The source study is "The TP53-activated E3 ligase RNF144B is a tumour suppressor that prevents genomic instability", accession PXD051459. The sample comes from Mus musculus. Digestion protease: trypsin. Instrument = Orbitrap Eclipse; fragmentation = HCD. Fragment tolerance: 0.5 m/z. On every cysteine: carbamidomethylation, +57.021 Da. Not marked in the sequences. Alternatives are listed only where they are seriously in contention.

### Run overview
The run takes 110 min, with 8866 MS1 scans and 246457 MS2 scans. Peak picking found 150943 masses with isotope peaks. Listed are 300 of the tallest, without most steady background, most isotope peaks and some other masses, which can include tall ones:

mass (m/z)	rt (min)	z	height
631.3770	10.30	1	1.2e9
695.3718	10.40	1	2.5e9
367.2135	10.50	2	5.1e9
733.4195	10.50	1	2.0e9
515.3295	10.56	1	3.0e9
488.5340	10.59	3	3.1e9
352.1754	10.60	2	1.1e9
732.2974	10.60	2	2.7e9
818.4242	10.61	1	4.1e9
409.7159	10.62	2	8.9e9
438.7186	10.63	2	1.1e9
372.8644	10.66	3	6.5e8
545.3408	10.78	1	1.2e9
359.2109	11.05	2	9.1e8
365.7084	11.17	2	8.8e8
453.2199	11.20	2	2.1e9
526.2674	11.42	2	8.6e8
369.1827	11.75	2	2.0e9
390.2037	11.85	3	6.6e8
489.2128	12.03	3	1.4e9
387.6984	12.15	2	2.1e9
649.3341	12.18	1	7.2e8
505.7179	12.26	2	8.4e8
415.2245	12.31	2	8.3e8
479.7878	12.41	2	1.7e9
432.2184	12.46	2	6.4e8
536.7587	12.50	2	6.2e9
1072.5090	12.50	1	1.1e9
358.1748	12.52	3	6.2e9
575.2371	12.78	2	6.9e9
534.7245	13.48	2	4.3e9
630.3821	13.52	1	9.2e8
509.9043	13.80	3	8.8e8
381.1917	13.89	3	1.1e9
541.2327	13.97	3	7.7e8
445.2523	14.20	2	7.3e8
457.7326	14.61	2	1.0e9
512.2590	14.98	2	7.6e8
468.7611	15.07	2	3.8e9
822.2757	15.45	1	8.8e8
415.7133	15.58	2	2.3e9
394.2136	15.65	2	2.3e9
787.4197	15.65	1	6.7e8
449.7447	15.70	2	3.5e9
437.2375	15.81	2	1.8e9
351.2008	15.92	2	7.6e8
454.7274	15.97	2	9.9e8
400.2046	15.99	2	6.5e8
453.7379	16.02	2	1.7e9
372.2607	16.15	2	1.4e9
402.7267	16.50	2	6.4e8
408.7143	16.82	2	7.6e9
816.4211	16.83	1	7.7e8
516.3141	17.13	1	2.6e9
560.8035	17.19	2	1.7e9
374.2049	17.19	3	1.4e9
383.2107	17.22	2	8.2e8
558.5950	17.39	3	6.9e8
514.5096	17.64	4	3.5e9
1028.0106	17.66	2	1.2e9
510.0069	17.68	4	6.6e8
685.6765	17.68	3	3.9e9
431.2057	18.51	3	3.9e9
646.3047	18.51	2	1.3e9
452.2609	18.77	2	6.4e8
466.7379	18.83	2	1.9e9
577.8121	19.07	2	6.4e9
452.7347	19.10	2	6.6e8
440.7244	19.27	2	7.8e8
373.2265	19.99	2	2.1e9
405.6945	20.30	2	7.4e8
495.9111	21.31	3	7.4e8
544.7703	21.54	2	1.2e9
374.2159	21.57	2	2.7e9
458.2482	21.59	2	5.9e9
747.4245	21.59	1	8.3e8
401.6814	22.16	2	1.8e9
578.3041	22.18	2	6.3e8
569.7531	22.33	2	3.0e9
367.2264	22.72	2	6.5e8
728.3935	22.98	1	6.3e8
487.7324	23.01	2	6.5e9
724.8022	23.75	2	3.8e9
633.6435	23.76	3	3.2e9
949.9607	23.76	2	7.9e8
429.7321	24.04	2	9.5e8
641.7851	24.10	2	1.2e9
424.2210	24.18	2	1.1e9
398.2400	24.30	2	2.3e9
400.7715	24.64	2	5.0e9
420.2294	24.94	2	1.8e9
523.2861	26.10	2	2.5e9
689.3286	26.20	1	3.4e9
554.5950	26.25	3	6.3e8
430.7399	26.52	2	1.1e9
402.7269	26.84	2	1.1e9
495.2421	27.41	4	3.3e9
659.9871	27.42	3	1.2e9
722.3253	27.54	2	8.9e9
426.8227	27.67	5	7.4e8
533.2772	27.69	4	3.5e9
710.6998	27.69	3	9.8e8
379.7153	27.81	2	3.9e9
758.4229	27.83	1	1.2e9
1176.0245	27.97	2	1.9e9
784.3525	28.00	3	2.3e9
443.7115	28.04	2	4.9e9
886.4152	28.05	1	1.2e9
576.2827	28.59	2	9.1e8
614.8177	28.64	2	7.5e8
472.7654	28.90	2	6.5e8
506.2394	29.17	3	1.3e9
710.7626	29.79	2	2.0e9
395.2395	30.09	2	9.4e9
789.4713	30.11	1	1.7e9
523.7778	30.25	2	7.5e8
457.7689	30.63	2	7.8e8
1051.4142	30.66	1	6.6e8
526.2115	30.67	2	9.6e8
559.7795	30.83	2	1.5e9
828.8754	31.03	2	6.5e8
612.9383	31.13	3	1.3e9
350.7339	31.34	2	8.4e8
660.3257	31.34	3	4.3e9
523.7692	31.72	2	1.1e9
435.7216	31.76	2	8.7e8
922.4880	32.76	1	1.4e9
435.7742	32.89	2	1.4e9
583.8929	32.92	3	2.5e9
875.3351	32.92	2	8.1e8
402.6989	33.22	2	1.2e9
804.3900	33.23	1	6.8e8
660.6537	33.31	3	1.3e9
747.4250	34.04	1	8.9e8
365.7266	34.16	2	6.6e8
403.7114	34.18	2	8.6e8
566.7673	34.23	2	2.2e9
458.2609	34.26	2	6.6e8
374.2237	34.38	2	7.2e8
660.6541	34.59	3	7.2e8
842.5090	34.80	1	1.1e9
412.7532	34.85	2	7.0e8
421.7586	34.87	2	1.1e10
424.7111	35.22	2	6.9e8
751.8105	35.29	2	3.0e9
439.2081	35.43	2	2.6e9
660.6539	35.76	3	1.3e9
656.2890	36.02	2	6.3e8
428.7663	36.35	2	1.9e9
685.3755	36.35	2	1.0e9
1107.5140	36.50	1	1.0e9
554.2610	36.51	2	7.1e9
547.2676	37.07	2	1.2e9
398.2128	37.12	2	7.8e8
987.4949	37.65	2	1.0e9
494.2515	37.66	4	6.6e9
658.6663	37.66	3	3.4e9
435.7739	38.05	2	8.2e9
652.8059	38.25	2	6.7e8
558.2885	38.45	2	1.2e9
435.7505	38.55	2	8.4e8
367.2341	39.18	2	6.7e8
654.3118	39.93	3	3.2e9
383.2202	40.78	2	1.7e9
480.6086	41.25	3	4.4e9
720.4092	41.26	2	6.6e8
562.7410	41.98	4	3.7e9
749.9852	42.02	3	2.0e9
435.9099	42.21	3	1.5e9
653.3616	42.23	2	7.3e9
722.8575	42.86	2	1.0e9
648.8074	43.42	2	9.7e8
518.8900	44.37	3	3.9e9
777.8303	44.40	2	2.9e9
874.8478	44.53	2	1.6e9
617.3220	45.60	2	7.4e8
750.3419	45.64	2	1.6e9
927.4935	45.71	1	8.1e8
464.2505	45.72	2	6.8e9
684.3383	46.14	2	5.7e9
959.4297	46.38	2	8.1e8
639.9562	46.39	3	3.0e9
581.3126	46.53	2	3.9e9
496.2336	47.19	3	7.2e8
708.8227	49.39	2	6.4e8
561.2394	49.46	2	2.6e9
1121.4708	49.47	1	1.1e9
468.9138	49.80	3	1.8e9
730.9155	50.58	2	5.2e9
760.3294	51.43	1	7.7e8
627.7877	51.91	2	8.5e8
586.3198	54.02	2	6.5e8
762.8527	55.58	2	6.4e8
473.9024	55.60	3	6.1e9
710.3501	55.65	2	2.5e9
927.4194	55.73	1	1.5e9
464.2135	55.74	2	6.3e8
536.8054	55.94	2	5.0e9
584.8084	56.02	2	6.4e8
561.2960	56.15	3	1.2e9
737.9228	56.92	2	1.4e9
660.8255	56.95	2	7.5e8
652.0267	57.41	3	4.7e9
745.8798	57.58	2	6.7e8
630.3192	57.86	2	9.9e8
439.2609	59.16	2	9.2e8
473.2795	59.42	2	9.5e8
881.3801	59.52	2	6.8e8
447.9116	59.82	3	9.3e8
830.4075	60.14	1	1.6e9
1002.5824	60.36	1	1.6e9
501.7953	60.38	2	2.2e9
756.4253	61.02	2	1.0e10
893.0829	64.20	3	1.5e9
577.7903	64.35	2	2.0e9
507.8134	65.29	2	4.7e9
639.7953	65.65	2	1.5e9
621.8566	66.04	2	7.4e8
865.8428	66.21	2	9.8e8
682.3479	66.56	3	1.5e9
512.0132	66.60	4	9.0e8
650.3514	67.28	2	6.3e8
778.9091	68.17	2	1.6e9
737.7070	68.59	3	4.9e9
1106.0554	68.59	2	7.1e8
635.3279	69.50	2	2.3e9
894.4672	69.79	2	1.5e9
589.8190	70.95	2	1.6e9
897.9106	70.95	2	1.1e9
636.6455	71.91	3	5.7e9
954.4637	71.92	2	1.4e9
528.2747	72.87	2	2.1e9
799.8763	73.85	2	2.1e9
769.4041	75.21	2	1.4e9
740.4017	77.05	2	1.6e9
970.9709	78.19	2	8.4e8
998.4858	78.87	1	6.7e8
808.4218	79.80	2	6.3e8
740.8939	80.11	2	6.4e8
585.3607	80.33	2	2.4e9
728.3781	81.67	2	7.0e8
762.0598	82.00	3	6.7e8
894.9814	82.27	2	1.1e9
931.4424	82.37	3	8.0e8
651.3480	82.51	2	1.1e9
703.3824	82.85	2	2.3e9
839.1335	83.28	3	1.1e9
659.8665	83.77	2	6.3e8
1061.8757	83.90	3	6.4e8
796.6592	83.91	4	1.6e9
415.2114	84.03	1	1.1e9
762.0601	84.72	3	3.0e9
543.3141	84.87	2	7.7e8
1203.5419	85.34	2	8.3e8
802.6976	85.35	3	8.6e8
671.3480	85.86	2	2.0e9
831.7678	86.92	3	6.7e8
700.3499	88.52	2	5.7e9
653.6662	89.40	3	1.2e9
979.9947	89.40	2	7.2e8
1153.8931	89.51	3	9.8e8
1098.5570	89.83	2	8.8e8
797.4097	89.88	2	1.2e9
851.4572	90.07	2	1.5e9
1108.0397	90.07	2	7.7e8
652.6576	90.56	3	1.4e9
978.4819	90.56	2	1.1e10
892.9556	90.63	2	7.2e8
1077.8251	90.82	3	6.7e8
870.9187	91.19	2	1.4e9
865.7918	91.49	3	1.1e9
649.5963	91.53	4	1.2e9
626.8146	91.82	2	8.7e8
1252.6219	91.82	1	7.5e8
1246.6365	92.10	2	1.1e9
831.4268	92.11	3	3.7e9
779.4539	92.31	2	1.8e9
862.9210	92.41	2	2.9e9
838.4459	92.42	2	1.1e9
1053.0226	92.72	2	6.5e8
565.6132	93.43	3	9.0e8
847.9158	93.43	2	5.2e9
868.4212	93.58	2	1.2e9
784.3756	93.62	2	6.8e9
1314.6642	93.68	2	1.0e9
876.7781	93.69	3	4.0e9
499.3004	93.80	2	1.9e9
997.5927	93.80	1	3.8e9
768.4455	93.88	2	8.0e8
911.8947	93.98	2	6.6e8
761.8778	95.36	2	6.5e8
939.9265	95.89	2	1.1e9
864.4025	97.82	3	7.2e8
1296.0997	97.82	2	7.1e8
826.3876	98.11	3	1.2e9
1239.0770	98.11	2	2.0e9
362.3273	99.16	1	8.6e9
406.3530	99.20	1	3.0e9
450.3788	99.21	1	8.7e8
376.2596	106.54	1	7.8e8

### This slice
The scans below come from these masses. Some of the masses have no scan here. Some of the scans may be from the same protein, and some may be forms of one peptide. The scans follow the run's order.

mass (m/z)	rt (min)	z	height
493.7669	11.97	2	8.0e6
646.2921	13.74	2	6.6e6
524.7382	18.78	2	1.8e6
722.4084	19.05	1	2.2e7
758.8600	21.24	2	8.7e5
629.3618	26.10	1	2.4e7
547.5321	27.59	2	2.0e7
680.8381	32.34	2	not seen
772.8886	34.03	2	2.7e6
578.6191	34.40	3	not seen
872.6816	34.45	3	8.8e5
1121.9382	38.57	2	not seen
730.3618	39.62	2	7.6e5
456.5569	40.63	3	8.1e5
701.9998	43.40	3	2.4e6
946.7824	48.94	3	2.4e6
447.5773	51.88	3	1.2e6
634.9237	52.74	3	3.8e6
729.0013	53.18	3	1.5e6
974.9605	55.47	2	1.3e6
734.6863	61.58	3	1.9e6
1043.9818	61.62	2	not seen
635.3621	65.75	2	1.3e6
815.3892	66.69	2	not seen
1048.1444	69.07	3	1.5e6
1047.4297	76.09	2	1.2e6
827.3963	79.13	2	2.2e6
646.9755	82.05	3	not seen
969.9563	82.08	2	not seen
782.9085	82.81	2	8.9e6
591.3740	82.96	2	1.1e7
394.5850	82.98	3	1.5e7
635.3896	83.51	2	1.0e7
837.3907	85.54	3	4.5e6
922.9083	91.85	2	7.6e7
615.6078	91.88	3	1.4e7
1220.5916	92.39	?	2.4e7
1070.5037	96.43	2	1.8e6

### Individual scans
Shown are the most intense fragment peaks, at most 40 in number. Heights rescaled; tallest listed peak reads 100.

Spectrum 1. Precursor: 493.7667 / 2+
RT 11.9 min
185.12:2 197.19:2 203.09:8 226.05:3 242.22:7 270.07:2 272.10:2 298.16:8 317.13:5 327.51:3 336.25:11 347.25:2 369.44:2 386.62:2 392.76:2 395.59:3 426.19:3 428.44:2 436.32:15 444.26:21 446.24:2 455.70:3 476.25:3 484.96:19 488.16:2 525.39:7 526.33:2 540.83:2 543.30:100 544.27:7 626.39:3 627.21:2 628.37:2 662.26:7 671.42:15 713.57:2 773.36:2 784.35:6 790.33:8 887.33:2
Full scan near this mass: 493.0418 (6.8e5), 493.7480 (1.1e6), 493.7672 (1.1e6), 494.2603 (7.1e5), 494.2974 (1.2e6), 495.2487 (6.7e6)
Suggested sequence: N[Deamidated]SLKPEAAR - 0.99
Protein: Thimet oligopeptidase (Thop1, Q8C1A5)
Marked peaks: 185.12 is b2-H2O | 203.09 is b2 | 298.16 is b3-H2O | 317.13 is y3 | 336.25 is y6^2+ | 392.76 is y7^2+ | 426.19 is b4-H2O | 436.32 is y8^2+ | 444.26 is b4 | 446.24 is y4 | 484.96 is parent-H2O^2+ | 543.30 is y5 | 544.27 is y5 13C | 671.42 is y6

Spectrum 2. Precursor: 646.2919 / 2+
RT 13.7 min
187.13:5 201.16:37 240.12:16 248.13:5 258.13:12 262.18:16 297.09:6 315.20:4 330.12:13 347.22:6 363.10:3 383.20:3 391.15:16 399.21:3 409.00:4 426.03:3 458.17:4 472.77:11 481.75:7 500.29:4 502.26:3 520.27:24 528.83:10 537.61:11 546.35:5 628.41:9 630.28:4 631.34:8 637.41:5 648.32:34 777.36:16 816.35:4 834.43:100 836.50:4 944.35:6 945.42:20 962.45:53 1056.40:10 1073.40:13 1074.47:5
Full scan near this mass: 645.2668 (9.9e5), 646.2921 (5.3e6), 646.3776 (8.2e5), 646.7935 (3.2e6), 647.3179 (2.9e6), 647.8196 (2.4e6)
Suggested sequence: SLEQGEQEESR - 0.99
Protein: Plectin (Plec, Q9QXS1)
Marked peaks: 201.16 is b2 | 262.18 is y2 | 330.12 is b3 | 391.15 is y3 | 458.17 is b4 | 472.77 is y8-H2O^2+ | 481.75 is y8^2+ | 502.26 is y4-H2O | 520.27 is y4 | 546.35 is y9^2+ | 630.28 is y5-H2O | 631.34 is y5-NH3 | 637.41 is parent-H2O^2+ | 648.32 is y5 | 777.36 is y6 | 816.35 is y7-H2O | 834.43 is y7 | 944.35 is y8-H2O | 945.42 is y8-NH3 | 962.45 is y8 | 1073.40 is y9-H2O

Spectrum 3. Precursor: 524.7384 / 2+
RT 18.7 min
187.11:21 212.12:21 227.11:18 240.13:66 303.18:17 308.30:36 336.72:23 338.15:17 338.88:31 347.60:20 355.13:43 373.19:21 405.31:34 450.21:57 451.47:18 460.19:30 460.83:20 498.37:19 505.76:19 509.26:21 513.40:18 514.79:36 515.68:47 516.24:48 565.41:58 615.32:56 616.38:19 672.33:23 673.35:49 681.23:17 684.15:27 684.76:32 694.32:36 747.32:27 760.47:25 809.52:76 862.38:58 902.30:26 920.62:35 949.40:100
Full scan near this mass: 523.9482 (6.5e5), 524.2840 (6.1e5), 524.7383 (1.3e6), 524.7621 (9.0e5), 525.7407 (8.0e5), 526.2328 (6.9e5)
Suggested sequence: [Gln->pyro-Glu]-QQDEDFRK - 0.99
Protein: Hyaluronan mediated motility receptor (Hmmr, Q00547)
Marked peaks: 212.12 is a2 | 240.13 is b2 | 303.18 is y2 | 338.15 is b3-NH3 | 347.60 is y5^2+ | 355.13 is b3 | 405.31 is y6^2+ | 450.21 is y3 | 515.68 is parent-H2O^2+ | 565.41 is y4 | 694.32 is y5 | 809.52 is y6 | 902.30 is b7

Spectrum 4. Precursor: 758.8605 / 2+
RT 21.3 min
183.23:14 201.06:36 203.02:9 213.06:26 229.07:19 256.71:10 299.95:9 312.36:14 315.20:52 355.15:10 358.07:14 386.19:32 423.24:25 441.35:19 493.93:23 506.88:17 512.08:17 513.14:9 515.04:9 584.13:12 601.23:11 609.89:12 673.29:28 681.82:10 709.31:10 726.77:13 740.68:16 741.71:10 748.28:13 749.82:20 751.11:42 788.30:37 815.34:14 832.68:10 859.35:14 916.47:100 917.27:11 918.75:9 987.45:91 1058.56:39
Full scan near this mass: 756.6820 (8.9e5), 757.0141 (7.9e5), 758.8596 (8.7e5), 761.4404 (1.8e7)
Suggested sequence: EVETAAGADGTEAPAK - 0.99
Protein: Spliceosome RNA helicase Ddx39b (Ddx39b, Q9Z1N5)
Marked peaks: 201.06 is a2 | 229.07 is b2 | 315.20 is y3 | 358.07 is b3 | 386.19 is y4 | 601.23 is b6 | 673.29 is y7 | 749.82 is parent-H2O^2+ | 788.30 is y8 | 859.35 is y9 | 916.47 is y10 | 917.27 is y10 13C | 987.45 is y11 | 1058.56 is y12

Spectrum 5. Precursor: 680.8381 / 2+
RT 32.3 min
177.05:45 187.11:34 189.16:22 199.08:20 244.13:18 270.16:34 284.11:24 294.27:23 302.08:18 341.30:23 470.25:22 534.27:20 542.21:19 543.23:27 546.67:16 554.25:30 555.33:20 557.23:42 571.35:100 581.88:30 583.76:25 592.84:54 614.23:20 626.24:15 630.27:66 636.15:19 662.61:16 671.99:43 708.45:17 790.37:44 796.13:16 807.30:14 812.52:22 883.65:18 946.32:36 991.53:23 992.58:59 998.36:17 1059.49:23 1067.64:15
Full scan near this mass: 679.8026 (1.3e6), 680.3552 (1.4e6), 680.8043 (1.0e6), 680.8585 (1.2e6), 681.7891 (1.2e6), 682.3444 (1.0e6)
Suggested sequence: TSILRPGGSEDASA - 0.99
Protein: Thimet oligopeptidase (Thop1, Q8C1A5)
Marked peaks: 177.05 is y2 | 189.16 is b2 | 284.11 is b3-H2O | 302.08 is b3 | 554.25 is b5-NH3 | 557.23 is b11^2+ | 571.35 is b5 | 592.84 is b12^2+ | 630.27 is y13^2+ | 636.15 is y7 | 671.99 is parent-H2O^2+ | 708.45 is b7-NH3 | 790.37 is y9 | 946.32 is y10 | 1059.49 is y11

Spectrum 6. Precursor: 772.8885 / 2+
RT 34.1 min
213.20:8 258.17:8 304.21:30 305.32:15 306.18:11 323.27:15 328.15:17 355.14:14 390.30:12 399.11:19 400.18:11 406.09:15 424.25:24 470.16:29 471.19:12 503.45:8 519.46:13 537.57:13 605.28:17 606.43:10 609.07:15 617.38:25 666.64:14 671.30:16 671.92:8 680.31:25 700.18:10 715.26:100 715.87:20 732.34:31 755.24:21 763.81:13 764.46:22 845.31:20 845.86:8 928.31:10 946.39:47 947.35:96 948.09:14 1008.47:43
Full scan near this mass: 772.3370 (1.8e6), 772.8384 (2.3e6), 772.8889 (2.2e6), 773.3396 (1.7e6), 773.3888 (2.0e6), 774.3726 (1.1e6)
Suggested sequence: ANHTIYIN[Deamidated]NLNEK - 0.98
Protein: U1 small nuclear ribonucleoprotein A (Snrpa, Q62189)
Marked peaks: 258.17 is y2-H2O | 323.27 is b3 | 390.30 is y3 | 424.25 is b4 | 503.45 is y4 | 617.38 is y5 | 680.31 is y11^2+ | 732.34 is y6 | 763.81 is parent-H2O^2+ | 845.31 is y7 | 1008.47 is y8

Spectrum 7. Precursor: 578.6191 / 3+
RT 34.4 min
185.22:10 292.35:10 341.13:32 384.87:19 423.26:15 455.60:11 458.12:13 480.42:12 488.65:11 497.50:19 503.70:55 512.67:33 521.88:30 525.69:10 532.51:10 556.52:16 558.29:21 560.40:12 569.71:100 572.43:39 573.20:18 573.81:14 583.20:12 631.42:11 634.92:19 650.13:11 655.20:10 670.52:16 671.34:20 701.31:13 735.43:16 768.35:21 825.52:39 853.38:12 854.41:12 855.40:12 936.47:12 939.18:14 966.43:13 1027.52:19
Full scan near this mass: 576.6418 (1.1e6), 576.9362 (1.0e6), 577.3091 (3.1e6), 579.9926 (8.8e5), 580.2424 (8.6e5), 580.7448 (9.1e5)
Suggested sequence: SPHVQTMQGPLGCPPK - 0.90
Protein: Plectin (Plec, Q9QXS1)
Marked peaks: 185.22 is b2 | 341.13 is y3 | 384.87 is y7^2+ | 455.60 is b8^2+ | 532.51 is b10^2+ | 558.29 is y5 | 671.34 is y6 | 768.35 is y7 | 825.52 is y8 | 936.47 is y9-NH3 | 966.43 is b9

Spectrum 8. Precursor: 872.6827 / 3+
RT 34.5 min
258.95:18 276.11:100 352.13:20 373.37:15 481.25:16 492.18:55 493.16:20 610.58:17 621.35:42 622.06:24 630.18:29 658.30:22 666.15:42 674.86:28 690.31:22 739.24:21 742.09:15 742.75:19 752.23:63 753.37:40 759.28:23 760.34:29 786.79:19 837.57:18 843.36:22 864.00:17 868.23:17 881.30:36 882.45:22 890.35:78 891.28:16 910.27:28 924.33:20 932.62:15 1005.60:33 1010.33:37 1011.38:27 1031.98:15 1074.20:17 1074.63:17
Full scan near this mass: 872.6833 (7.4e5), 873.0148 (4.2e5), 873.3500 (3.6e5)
Suggested sequence: ESRQEEMN[Deamidated]SQQEEEEMETDTR - 0.75 or ESRQEEMNSQ[Deamidated]QEEEEMETDTR - 0.05
The site of the modification is ambiguous.
Protein: Splicing factor 3B subunit 2 (Sf3b2, Q3UJB0)
Marked peaks for the first candidate: 276.11 is y2 | 492.18 is y4 | 493.16 is y4 13C | 610.58 is b10^2+ | 621.35 is y5 | 630.18 is b5 | 674.86 is b11^2+ | 739.24 is b12^2+ | 752.23 is y6 | 753.37 is y6 13C | 759.28 is b6 | 864.00 is y14^2+ | 868.23 is b14^2+ | 881.30 is y7 | 882.45 is y7 13C | 890.35 is b7 | 891.28 is b7 13C | 924.33 is b15-NH3^2+ or b15-H2O^2+ | 1010.33 is y8 | 1011.38 is y8 13C

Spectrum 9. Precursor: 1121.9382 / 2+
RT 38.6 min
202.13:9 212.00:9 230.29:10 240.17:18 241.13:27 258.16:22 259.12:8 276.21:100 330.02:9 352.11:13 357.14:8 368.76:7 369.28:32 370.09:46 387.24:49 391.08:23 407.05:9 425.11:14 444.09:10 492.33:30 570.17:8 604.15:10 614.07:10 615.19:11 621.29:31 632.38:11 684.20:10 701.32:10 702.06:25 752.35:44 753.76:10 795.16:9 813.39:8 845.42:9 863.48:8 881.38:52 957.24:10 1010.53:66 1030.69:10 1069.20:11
Suggested sequence: QEEMNSQQEEEEMETDTR - 0.99
Protein: Splicing factor 3B subunit 2 (Sf3b2, Q3UJB0)
Marked peaks: 230.29 is a2 | 240.17 is b2-H2O | 241.13 is b2-NH3 | 258.16 is b2 | 276.21 is y2 | 369.28 is b3-H2O | 370.09 is b3-NH3 | 387.24 is b3 | 492.33 is y4 | 570.17 is y9^2+ | 615.19 is b5-NH3 | 621.29 is y5 | 632.38 is b5 | 701.32 is b6-H2O | 752.35 is y6 | 881.38 is y7 | 1010.53 is y8

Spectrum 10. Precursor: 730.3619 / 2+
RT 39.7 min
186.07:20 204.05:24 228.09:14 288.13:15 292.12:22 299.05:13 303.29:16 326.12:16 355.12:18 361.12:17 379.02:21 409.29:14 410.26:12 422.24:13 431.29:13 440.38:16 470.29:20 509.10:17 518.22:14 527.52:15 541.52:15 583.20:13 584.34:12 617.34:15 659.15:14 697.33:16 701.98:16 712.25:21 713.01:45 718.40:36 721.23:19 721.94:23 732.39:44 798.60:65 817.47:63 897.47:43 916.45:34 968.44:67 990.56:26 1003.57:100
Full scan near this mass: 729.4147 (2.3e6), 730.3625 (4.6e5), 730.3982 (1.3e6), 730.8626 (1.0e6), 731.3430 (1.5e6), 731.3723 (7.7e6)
Suggested sequence: MCSLAVTNLGTHR - 0.99
Protein: Gem (Nuclear organelle) associated protein 4 (Gemin4, Q6P6L6)
Marked peaks: 292.12 is b2 | 361.12 is b3-H2O | 379.02 is b3 | 470.29 is y4 | 541.52 is y10^2+ | 583.20 is y5 | 697.33 is y6 | 721.23 is parent-H2O^2+ | 798.60 is y7 | 897.47 is y8 | 968.44 is y9 | 990.56 is b9

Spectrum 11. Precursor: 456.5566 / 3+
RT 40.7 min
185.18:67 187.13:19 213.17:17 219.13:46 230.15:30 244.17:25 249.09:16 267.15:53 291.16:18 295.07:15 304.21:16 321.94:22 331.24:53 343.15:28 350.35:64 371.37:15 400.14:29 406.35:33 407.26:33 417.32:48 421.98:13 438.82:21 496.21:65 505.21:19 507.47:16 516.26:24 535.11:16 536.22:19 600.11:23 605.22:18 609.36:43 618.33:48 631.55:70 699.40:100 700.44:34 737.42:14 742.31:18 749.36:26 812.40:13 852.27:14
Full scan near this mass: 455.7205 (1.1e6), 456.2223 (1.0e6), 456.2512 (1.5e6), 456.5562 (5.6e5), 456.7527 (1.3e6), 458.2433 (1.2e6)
Suggested sequence: HQDDLQDVIER - 0.95
Protein: Deoxyribonuclease TATDN1 (Tatdn1, Q6P8M1)
Marked peaks: 304.21 is y2 | 371.37 is y6-H2O^2+ | 417.32 is y3 | 496.21 is b4 | 516.26 is y4 | 609.36 is b5 | 631.55 is y5 | 737.42 is b6 | 852.27 is b7

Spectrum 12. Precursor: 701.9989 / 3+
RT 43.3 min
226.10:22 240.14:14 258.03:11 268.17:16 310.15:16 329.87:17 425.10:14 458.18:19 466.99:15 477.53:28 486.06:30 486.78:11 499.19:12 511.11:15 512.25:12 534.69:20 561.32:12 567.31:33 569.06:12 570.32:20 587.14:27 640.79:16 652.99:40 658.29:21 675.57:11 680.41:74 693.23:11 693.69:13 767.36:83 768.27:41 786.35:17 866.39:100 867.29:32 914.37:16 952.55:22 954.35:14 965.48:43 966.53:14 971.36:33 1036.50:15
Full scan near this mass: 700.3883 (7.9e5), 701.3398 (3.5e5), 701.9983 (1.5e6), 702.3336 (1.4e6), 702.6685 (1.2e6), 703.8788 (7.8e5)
Suggested sequence: QEEEAAQQGPAVVSPASDYK - 0.99
Protein: Sperm-associated antigen 7 (Spag7, Q7TNE3)
Marked peaks: 240.14 is b2-H2O | 258.03 is b2 | 310.15 is y2 | 425.10 is y3 | 499.19 is b4-NH3 | 512.25 is y4 | 534.69 is b10^2+ | 561.32 is b11-H2O^2+ | 567.31 is y11^2+ | 570.32 is b11^2+ | 587.14 is b5 | 658.29 is b6 | 680.41 is y6 | 767.36 is y7 | 768.27 is y7 13C | 786.35 is b7 | 866.39 is y8 | 867.29 is y8 13C | 914.37 is b8 | 954.35 is b9-NH3 | 965.48 is y9 | 966.53 is y9 13C | 971.36 is b9 | 1036.50 is y10

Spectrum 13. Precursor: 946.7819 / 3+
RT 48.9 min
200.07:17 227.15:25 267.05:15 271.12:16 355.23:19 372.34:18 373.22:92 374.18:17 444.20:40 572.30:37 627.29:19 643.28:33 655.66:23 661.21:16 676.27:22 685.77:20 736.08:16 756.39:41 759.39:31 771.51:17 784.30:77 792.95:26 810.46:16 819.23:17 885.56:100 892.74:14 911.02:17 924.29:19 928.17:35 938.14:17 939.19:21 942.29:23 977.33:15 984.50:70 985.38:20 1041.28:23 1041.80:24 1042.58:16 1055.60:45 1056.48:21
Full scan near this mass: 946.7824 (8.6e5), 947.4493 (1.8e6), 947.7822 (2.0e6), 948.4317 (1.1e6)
Suggested sequence: EHATCGQTGVDNVQSAQAVELAGAAPEK - 0.99
Protein: Midasin (Mdn1, A2ANY6)
Marked peaks: 267.05 is b2 | 355.23 is y3-H2O | 373.22 is y3 | 374.18 is y3 13C | 444.20 is y4 | 572.30 is y6 | 643.28 is y7 | 685.77 is b13^2+ | 756.39 is y8 | 784.30 is b7 | 792.95 is b15^2+ | 885.56 is y9 | 892.74 is b17^2+ | 924.29 is b9-H2O | 928.17 is b18^2+ | 942.29 is b9 | 977.33 is b19^2+ or y20^2+ | 984.50 is y10 | 985.38 is y10 13C | 1041.80 is b20^2+ | 1055.60 is y11 | 1056.48 is y11 13C

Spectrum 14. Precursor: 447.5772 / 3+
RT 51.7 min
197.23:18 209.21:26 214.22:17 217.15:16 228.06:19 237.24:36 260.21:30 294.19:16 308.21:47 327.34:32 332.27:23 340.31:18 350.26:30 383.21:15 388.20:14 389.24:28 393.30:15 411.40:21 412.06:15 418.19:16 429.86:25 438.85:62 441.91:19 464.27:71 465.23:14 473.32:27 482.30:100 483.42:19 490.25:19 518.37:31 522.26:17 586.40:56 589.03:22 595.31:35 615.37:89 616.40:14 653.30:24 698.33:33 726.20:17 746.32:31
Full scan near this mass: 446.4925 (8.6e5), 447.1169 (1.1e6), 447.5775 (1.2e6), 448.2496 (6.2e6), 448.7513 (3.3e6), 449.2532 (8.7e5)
Suggested sequence: HVINMCLNVIK - 0.99
Protein: COP9 signalosome complex subunit 1 (Gps1, Q99LD4)
Marked peaks: 209.21 is a2 | 237.24 is b2 or y4^2+ | 260.21 is y2 | 294.19 is y5^2+ | 332.27 is b3-H2O | 350.26 is b3 | 441.91 is parent-H2O^3+ | 464.27 is b4 | 465.23 is b4 13C | 473.32 is y4 | 586.40 is y5 | 589.03 is b10-H2O^2+ | 595.31 is b5 | 746.32 is y6

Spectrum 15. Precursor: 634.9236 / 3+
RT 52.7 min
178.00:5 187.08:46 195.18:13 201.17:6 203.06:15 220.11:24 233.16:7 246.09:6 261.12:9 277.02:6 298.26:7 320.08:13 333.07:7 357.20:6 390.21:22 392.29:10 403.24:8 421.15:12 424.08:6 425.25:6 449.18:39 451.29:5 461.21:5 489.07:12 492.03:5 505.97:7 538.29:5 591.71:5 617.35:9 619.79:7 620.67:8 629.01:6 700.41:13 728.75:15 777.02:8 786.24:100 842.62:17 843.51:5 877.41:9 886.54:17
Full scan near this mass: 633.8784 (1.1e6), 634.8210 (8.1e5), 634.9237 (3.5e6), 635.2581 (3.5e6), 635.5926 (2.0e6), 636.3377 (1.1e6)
Suggested sequence: GHDDLGDHYLDCGDLSN - 0.99
Protein: COP9 signalosome complex subunit 1 (Gps1, Q99LD4)
Marked peaks: 195.18 is b2 | 203.06 is y2-NH3 | 220.11 is y2 | 298.26 is b6^2+ | 333.07 is y3 | 424.08 is b8^2+ | 505.97 is b9^2+ | 538.29 is b5 | 619.79 is b11^2+ | 629.01 is parent-H2O^3+ | 728.75 is b13^2+ | 777.02 is b14-H2O^2+ | 786.24 is b14^2+ | 842.62 is b15^2+

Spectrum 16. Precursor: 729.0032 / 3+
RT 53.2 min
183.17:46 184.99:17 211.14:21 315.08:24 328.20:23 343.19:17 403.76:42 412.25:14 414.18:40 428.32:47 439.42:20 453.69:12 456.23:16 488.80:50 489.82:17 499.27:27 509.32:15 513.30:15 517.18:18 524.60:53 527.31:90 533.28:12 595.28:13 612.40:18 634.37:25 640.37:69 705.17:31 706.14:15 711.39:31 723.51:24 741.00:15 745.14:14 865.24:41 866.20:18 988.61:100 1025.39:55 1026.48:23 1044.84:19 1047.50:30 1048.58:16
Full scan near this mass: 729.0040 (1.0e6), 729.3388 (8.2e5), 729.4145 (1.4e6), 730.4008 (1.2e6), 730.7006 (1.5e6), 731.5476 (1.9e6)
Suggested sequence: PICAIGHGVAALCCATNEDR - 0.99
Protein: Glutamine amidotransferase-like class 1 domain-containing protein 1 (Gatd1, Q8BFQ8)
Marked peaks: 183.17 is a2 | 211.14 is b2 | 343.19 is a3 | 403.76 is b8^2+ | 453.69 is b9^2+ | 488.80 is b10^2+ | 513.30 is y8^2+ | 524.60 is b11^2+ | 533.28 is y4 | 612.40 is b6 | 634.37 is y5 | 705.17 is y6 | 706.14 is y6 13C | 741.00 is b14^2+ | 865.24 is y7 | 866.20 is y7 13C | 1025.39 is y8 | 1026.48 is y8 13C | 1044.84 is y19^2+ | 1047.50 is b11 | 1048.58 is b11 13C

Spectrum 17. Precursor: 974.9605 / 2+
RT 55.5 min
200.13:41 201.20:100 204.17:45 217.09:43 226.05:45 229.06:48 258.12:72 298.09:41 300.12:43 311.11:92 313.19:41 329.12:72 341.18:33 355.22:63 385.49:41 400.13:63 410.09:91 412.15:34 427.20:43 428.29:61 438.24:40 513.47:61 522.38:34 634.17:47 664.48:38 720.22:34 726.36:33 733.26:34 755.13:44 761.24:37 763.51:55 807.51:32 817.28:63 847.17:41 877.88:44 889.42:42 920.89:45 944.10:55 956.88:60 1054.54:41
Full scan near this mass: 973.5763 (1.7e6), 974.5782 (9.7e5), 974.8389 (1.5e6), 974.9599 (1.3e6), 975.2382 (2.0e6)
Suggested sequence: EAGAVLPEQYQEDASDVK - 0.90
Protein: Suppressor of IKBKE 1 (Sike1, Q9CPR7)
Marked peaks: 201.20 is b2 | 258.12 is b3 | 311.11 is b4-H2O | 329.12 is b4 | 428.29 is b5 | 634.17 is y6 | 763.51 is y7 | 1054.54 is y9

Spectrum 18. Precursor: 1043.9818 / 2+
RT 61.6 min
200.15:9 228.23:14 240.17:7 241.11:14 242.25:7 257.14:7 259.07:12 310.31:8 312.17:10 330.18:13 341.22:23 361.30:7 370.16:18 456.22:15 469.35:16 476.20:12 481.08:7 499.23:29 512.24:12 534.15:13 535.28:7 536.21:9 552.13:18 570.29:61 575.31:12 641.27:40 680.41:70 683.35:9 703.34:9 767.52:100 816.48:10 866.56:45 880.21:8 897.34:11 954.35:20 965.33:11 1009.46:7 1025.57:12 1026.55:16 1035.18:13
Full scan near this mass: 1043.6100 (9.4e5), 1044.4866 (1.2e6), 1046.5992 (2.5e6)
Relative to scan 12, this peptide measures about 17.03 Da lighter. The peaks in common include that scan's y2, y4, y6, y7, y8 and y9. Shifted by that mass: that scan's b2 to 241.11, b5 to 570.29, b6 to 641.27, b8 to 897.34, b9 to 954.35.
Suggested sequence: [Gln->pyro-Glu]-QEEEAAQQGPAVVSPASDYK - 0.99
Protein: Sperm-associated antigen 7 (Spag7, Q7TNE3)
Marked peaks: 241.11 is b2 | 310.31 is y2 | 370.16 is b3 | 481.08 is b4-H2O | 499.23 is b4 | 512.24 is y4 | 552.13 is b5-H2O | 570.29 is b5 | 641.27 is b6 | 680.41 is y6 | 767.52 is y7 | 866.56 is y8 | 880.21 is b8-NH3 | 897.34 is b8 | 954.35 is b9 | 965.33 is y9 | 1035.18 is parent-H2O^2+

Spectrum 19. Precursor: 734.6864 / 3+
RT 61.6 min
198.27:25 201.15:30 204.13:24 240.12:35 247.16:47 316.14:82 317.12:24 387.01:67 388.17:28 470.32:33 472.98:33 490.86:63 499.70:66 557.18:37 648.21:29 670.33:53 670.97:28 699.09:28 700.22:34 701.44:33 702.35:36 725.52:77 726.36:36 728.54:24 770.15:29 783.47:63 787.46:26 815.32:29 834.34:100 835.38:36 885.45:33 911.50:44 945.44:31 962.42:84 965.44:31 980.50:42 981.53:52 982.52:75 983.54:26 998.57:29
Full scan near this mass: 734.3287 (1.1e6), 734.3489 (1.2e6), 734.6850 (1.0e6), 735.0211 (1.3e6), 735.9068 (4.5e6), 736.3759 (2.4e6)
Relative to scan 2, this peptide measures about 910.47 Da heavier. Shared peaks include that scan's y5, y7 and y8.
Suggested sequence: HYQQLLQSLEQGEQEESR - 0.90
Protein: Plectin (Plec, Q9QXS1)
Marked peaks: 499.70 is b8^2+ | 557.18 is b4 | 648.21 is y5 | 670.33 is b5 | 783.47 is b6 | 834.34 is y7 | 835.38 is y7 13C | 911.50 is b7 | 962.42 is y8 | 980.50 is b8-H2O | 981.53 is b8-NH3 | 998.57 is b8

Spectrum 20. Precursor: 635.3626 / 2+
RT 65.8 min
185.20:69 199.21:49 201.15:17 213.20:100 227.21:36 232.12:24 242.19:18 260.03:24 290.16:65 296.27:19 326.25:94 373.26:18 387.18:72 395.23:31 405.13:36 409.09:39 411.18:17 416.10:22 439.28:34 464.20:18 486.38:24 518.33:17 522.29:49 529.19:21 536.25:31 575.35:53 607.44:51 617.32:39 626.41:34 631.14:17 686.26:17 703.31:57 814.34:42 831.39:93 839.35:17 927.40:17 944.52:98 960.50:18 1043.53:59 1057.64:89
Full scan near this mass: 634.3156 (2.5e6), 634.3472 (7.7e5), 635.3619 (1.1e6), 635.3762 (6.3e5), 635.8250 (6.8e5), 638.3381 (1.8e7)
Suggested sequence: VLLLQQGLN[Deamidated]DR - 0.99
Protein: Non-SMC condensin I complex, subunit G (Ncapg, E9PWG6)
Marked peaks: 185.20 is a2 | 213.20 is b2 | 290.16 is y2 | 326.25 is b3 | 405.13 is y3 | 416.10 is y7^2+ | 439.28 is b4 | 518.33 is y4 | 529.19 is y9^2+ | 575.35 is y5 | 626.41 is parent-H2O^2+ | 686.26 is y6-NH3 | 703.31 is y6 | 831.39 is y7 | 927.40 is y8-NH3 | 944.52 is y8 | 1057.64 is y9

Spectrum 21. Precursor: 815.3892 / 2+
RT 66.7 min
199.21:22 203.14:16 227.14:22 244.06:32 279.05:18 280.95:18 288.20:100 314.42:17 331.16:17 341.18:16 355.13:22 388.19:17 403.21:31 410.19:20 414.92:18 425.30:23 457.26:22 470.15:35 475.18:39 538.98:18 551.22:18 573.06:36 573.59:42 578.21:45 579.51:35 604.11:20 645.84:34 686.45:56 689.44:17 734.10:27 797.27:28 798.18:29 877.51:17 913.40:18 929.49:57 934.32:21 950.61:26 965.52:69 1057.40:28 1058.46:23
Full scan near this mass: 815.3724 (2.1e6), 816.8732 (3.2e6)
Suggested sequence: GSQDSPENELGLDLR - 0.99
Protein: Villin-like protein (Vill, Q91YD6)
Marked peaks: 288.20 is y2 | 388.19 is b4 | 403.21 is y3 | 475.18 is b5 | 578.21 is y10^2+ | 686.45 is y6 | 797.27 is b8-H2O | 929.49 is y8 | 1057.40 is b10

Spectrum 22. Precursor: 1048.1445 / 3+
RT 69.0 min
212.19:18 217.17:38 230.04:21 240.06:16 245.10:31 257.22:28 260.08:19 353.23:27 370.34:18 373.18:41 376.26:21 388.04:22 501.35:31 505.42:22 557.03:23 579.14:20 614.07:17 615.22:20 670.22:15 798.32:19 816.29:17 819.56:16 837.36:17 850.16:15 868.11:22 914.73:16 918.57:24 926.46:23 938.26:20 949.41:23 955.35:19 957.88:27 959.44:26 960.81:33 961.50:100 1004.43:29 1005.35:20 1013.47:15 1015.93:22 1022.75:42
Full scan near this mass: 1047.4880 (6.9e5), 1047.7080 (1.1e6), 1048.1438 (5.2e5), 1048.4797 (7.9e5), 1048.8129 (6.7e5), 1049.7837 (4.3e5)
Suggested sequence: LMQQLQDLEECREELDADEYEETKK - 0.90
Protein: Protein LZIC (Lzic, Q8K3C3)
Marked peaks: 217.17 is a2 | 245.10 is b2 | 257.22 is y2-H2O | 373.18 is b3 | 376.26 is y3 | 501.35 is b4 | 505.42 is y4 | 557.03 is y9^2+ | 837.36 is b13^2+ | 926.46 is y7 | 957.88 is y15^2+ | 1013.47 is y16-H2O^2+ | 1015.93 is b16^2+ | 1022.75 is y16^2+

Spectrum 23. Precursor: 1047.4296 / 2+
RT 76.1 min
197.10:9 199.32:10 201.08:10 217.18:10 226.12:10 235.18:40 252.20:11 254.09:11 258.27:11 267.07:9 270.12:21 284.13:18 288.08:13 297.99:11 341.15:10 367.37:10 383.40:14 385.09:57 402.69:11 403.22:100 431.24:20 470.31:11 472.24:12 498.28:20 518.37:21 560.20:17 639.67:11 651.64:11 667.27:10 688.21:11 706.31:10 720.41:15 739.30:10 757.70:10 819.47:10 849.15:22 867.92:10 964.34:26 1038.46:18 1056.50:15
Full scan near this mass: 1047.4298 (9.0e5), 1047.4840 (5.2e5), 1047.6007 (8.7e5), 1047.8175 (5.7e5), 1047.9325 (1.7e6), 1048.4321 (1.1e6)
Suggested sequence: PVPGFEECEDEVTSDPATD - 0.90
Protein: Protein farnesyltransferase subunit beta (Fntb, Q8K2I1)
Marked peaks: 197.10 is b2 | 217.18 is y2-H2O | 235.18 is y2 | 288.08 is y3-H2O | 385.09 is y4-H2O | 403.22 is y4 | 470.31 is a5 | 498.28 is b5 | 518.37 is y5 | 688.21 is y7-H2O | 706.31 is y7 | 1038.46 is parent-H2O^2+

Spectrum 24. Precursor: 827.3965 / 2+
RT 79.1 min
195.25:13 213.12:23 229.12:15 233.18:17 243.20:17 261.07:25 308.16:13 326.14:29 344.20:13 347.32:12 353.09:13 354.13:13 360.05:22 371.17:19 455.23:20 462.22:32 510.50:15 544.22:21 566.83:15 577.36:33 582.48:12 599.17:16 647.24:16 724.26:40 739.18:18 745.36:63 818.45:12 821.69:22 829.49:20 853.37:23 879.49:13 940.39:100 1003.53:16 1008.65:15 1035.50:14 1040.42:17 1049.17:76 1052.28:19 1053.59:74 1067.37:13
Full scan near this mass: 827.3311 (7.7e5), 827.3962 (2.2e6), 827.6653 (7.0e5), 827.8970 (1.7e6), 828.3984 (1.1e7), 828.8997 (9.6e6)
Suggested sequence: ETLEQLSEFN[Deamidated]DSLK - 0.98
Protein: Protein LZIC (Lzic, Q8K3C3)
Marked peaks: 213.12 is b2-H2O | 243.20 is y2-NH3 | 326.14 is b3-H2O | 344.20 is b3 | 347.32 is y3 | 455.23 is b4-H2O | 462.22 is y4 | 577.36 is y5 | 724.26 is y6 | 818.45 is parent-H2O^2+ | 853.37 is y7 | 940.39 is y8 | 1035.50 is y9-H2O | 1053.59 is y9

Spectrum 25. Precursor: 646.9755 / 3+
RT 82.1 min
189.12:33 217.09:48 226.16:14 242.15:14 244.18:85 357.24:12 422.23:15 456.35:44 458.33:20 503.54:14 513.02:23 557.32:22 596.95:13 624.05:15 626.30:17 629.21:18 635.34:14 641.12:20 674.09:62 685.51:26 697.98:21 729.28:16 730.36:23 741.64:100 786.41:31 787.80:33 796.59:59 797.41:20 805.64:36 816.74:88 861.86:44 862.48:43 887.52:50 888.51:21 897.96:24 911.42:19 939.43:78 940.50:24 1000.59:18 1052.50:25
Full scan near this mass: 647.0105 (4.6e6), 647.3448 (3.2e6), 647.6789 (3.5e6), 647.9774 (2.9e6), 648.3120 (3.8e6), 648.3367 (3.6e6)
Suggested sequence: SELQSFLEHMTVDTSSK - 0.90
Protein: Gem (Nuclear organelle) associated protein 4 (Gemin4, Q6P6L6)
Marked peaks: 189.12 is a2 | 217.09 is b2 | 422.23 is y4 | 458.33 is b4 | 503.54 is y9^2+ | 641.12 is parent-H2O^3+ | 697.98 is y12^2+ | 741.64 is y13^2+ | 805.64 is y14^2+ | 861.86 is y15^2+

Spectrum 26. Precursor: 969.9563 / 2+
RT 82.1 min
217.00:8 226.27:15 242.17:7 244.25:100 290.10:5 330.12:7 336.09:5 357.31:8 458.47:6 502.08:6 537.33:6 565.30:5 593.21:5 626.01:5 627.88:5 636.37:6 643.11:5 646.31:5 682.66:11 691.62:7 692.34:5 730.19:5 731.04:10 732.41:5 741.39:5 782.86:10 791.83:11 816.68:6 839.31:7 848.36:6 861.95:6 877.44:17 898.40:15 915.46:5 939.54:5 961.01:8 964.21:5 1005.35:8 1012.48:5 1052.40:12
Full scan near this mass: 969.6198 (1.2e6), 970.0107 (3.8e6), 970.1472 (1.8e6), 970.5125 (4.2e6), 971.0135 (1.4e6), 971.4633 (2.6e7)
Same neutral mass as scan 25, at another charge and at about the same time. The peaks in common include that scan's b2, y13^2+ and y15^2+.
Suggested sequence: SELQSFLEHMTVDTSSK - 0.90
Protein: Gem (Nuclear organelle) associated protein 4 (Gemin4, Q6P6L6)
Marked peaks: 217.00 is b2 | 330.12 is b3 | 537.33 is y5 | 636.37 is y6 | 692.34 is b6 | 741.39 is y13^2+ | 861.95 is y15^2+ | 961.01 is parent-H2O^2+ | 1005.35 is y9

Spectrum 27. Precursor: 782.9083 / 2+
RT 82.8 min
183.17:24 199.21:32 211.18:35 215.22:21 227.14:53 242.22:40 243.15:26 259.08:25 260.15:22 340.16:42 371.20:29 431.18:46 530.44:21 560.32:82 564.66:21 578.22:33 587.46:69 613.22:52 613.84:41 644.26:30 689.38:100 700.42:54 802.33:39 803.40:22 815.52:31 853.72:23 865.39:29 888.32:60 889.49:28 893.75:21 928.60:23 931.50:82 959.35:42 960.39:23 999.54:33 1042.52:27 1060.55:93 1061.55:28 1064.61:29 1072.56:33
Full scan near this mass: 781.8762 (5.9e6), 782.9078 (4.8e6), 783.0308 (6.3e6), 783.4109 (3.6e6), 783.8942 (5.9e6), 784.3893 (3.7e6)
Suggested sequence: LPEPEALDLPDDLK - 0.99
Protein: Midasin (Mdn1, A2ANY6)
Marked peaks: 183.17 is a2 | 211.18 is b2 | 242.22 is y2-H2O | 340.16 is b3 | 587.46 is y5 | 613.22 is y11^2+ | 700.42 is y6 | 815.52 is y7 | 865.39 is b8 | 928.60 is y8 | 999.54 is y9

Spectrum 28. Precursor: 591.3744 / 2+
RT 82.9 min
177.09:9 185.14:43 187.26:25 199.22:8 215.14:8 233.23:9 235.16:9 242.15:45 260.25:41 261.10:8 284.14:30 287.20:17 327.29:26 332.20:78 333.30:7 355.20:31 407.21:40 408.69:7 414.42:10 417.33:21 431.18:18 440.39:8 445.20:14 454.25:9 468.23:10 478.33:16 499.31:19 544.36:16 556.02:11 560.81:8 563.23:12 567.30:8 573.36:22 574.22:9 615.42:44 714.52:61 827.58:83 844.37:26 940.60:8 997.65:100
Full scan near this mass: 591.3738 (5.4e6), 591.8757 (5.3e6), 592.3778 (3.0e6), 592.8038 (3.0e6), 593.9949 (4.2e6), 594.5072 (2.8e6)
Suggested sequence: AIGLLVAIFHK - 0.99
Protein: Protein S100-A6 (S100a6, P14069)
Marked peaks: 185.14 is b2 | 242.15 is b3 | 284.14 is y2 | 327.29 is a4 | 355.20 is b4 | 414.42 is y7^2+ | 431.18 is y3 | 440.39 is a5 | 468.23 is b5 | 499.31 is y9^2+ | 544.36 is y4 | 556.02 is y10^2+ | 567.30 is b6 | 615.42 is y5 | 714.52 is y6 | 827.58 is y7 | 940.60 is y8 | 997.65 is y9

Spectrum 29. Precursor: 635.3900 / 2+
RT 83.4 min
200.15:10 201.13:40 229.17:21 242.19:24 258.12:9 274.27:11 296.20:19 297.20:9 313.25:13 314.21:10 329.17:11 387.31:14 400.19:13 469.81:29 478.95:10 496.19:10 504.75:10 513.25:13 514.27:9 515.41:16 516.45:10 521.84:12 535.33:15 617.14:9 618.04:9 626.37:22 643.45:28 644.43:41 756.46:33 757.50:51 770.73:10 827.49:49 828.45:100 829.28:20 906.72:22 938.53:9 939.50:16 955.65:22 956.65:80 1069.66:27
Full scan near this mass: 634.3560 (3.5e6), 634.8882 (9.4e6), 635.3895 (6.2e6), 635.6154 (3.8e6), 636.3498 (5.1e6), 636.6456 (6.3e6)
Suggested sequence: ISLQAIQQLVR isolated at M+1 - 0.90
Protein: Nuclear pore complex protein Nup155 (Nup155, Q99P88)
Marked peaks: 201.13 is b2 | 274.27 is y2 | 296.20 is b3-H2O | 314.21 is b3 | 387.31 is y3 | 496.19 is b5-NH3 | 513.25 is b5 | 515.41 is y4 | 643.45 is y5 | 756.46 is y6 | 827.49 is y7 | 938.53 is y8-NH3 | 955.65 is y8

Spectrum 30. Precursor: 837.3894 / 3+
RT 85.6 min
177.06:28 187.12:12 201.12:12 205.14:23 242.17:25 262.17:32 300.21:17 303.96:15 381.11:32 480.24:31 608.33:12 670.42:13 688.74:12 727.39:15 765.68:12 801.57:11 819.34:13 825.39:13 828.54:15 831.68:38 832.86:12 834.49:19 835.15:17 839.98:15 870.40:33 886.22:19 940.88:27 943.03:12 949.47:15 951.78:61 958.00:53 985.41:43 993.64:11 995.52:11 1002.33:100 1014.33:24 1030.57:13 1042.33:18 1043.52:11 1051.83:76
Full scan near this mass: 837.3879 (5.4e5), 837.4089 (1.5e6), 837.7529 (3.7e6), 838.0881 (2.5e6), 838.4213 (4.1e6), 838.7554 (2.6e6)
Suggested sequence: DALQLAQTN[Deamidated]DMFFSTVGCHPTR - 0.55 or DALQLAQTNDMFFSTVGCHPTR isolated at M+1 - 0.20
The 1 Da shift has two readings: isotope or deamidation.
Protein: Deoxyribonuclease TATDN1 (Tatdn1, Q6P8M1), if the peptide is right
Marked peaks for the first candidate: 187.12 is b2 | 300.21 is b3 | 670.42 is y5 | 727.39 is y6 | 831.68 is parent-H2O^3+ | 886.22 is y15^2+ | 985.41 is y17^2+ | 1014.33 is y9 | 1042.33 is y18^2+

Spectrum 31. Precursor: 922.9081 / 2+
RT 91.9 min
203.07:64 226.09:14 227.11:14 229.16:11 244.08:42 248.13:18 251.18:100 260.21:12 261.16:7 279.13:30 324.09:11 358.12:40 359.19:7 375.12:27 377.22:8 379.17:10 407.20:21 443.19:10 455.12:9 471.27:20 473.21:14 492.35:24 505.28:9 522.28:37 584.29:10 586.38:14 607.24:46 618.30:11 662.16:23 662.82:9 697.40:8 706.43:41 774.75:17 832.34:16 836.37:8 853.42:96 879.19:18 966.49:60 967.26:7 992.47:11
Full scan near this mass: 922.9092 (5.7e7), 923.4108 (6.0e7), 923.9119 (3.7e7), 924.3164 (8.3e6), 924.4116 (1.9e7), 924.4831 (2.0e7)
Suggested sequence: FMQDPMEIFVDDETK - 0.99
Protein: Spliceosome RNA helicase Ddx39b (Ddx39b, Q9Z1N5)
Marked peaks: 248.13 is y2 | 251.18 is a2 | 279.13 is b2 | 377.22 is y3 | 379.17 is a3 | 407.20 is b3 | 492.35 is y4 | 505.28 is b4-NH3 | 522.28 is b4 | 607.24 is y5 | 706.43 is y6 | 836.37 is y7-NH3 | 853.42 is y7 | 966.49 is y8 | 992.47 is b8

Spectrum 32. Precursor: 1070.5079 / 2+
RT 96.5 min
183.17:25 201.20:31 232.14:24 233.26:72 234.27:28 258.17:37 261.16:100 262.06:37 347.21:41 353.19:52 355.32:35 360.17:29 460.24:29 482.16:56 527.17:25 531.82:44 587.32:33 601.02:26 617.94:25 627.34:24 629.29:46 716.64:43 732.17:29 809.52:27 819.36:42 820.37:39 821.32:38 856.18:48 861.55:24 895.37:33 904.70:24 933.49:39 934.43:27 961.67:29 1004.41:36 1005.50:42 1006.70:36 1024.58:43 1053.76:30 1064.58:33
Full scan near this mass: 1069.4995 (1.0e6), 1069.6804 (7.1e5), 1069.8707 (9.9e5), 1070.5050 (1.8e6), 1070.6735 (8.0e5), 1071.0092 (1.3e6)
Suggested sequence: [Gln->pyro-Glu]-QLQEFSSAIEEYNSALAEK - 0.99
Protein: Centromere/kinetochore protein zw10 homolog (Zw10, O54692)
Marked peaks: 347.21 is y3 | 353.19 is b3 | 460.24 is y4 | 482.16 is b4 | 629.29 is b5 | 732.17 is y7 | 895.37 is y8 | 1024.58 is y9

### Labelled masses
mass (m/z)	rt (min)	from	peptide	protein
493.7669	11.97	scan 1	N[Deamidated]SLKPEAAR	Thop1
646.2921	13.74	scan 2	SLEQGEQEESR	Plec
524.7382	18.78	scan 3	[Gln->pyro-Glu]-QQDEDFRK	Hmmr
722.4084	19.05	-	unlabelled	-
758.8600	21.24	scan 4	EVETAAGADGTEAPAK	Ddx39b
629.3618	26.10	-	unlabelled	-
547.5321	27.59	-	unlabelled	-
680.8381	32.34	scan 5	TSILRPGGSEDASA	Thop1
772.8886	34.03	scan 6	ANHTIYIN[Deamidated]NLNEK	Snrpa
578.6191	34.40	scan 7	SPHVQTMQGPLGCPPK	Plec
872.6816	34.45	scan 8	ESRQEEMN[Deamidated]SQQEEEEMETDTR (site uncertain)	Sf3b2
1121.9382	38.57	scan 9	QEEMNSQQEEEEMETDTR	Sf3b2
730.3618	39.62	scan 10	MCSLAVTNLGTHR	Gemin4
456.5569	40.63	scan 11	HQDDLQDVIER	Tatdn1
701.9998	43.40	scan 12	QEEEAAQQGPAVVSPASDYK	Spag7
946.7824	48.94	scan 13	EHATCGQTGVDNVQSAQAVELAGAAPEK	Mdn1
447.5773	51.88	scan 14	HVINMCLNVIK	Gps1
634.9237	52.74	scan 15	GHDDLGDHYLDCGDLSN	Gps1
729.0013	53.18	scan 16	PICAIGHGVAALCCATNEDR	Gatd1
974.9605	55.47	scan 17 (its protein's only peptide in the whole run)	EAGAVLPEQYQEDASDVK	Sike1 (rests on one peptide)
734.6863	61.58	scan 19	HYQQLLQSLEQGEQEESR	Plec
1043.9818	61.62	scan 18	[Gln->pyro-Glu]-QEEEAAQQGPAVVSPASDYK	Spag7
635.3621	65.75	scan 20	VLLLQQGLN[Deamidated]DR	Ncapg
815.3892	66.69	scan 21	GSQDSPENELGLDLR	Vill
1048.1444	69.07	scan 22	LMQQLQDLEECREELDADEYEETKK	Lzic
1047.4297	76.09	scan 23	PVPGFEECEDEVTSDPATD	Fntb
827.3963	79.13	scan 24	ETLEQLSEFN[Deamidated]DSLK	Lzic
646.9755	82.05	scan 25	SELQSFLEHMTVDTSSK	Gemin4
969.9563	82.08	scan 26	SELQSFLEHMTVDTSSK	Gemin4
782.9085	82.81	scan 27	LPEPEALDLPDDLK	Mdn1
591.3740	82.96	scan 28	AIGLLVAIFHK	S100a6
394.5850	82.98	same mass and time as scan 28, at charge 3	AIGLLVAIFHK	S100a6
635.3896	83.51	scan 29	ISLQAIQQLVR isolated at M+1	Nup155
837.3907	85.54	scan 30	DALQLAQTN[Deamidated]DMFFSTVGCHPTR (uncertain)	Tatdn1, if the peptide is right
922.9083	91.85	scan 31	FMQDPMEIFVDDETK	Ddx39b
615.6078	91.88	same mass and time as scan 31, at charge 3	FMQDPMEIFVDDETK	Ddx39b
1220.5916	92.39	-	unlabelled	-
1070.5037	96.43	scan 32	[Gln->pyro-Glu]-QLQEFSSAIEEYNSALAEK	Zw10

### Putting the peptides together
- Scans 1 and 5: 2 peptides of Thimet oligopeptidase (Thop1, Q8C1A5). These scans cover residues 132-140 and 643-656 of its 687 residues.
- Scans 2, 7 and 19: 3 peptides of Plectin (Plec, Q9QXS1). These scans cover residues 114-129 and 1109-1126 of its 4691 residues.
- Scans 4 and 31: 2 peptides of Spliceosome RNA helicase Ddx39b (Ddx39b, Q9Z1N5). These scans cover residues 17-32 and 242-256 of its 428 residues.
- Scans 8 and 9: 2 peptides of Splicing factor 3B subunit 2 (Sf3b2, Q3UJB0). These scans cover residues 264-284 of its 878 residues.
- Scans 10, 25 and 26: 2 peptides of Gem (Nuclear organelle) associated protein 4 (Gemin4, Q6P6L6). These scans cover residues 139-155 and 564-576 of its 1058 residues.
- Scans 13 and 27: 2 peptides of Midasin (Mdn1, A2ANY6). These scans cover residues 4863-4876 and 5026-5053 of its 5589 residues.
- Scans 14 and 15: 2 peptides of COP9 signalosome complex subunit 1 (Gps1, Q99LD4). These scans cover residues 144-160 and 177-187 of its 471 residues.
- Scans 22 and 24: 2 peptides of Protein LZIC (Lzic, Q8K3C3). These scans cover residues 23-61 of its 190 residues.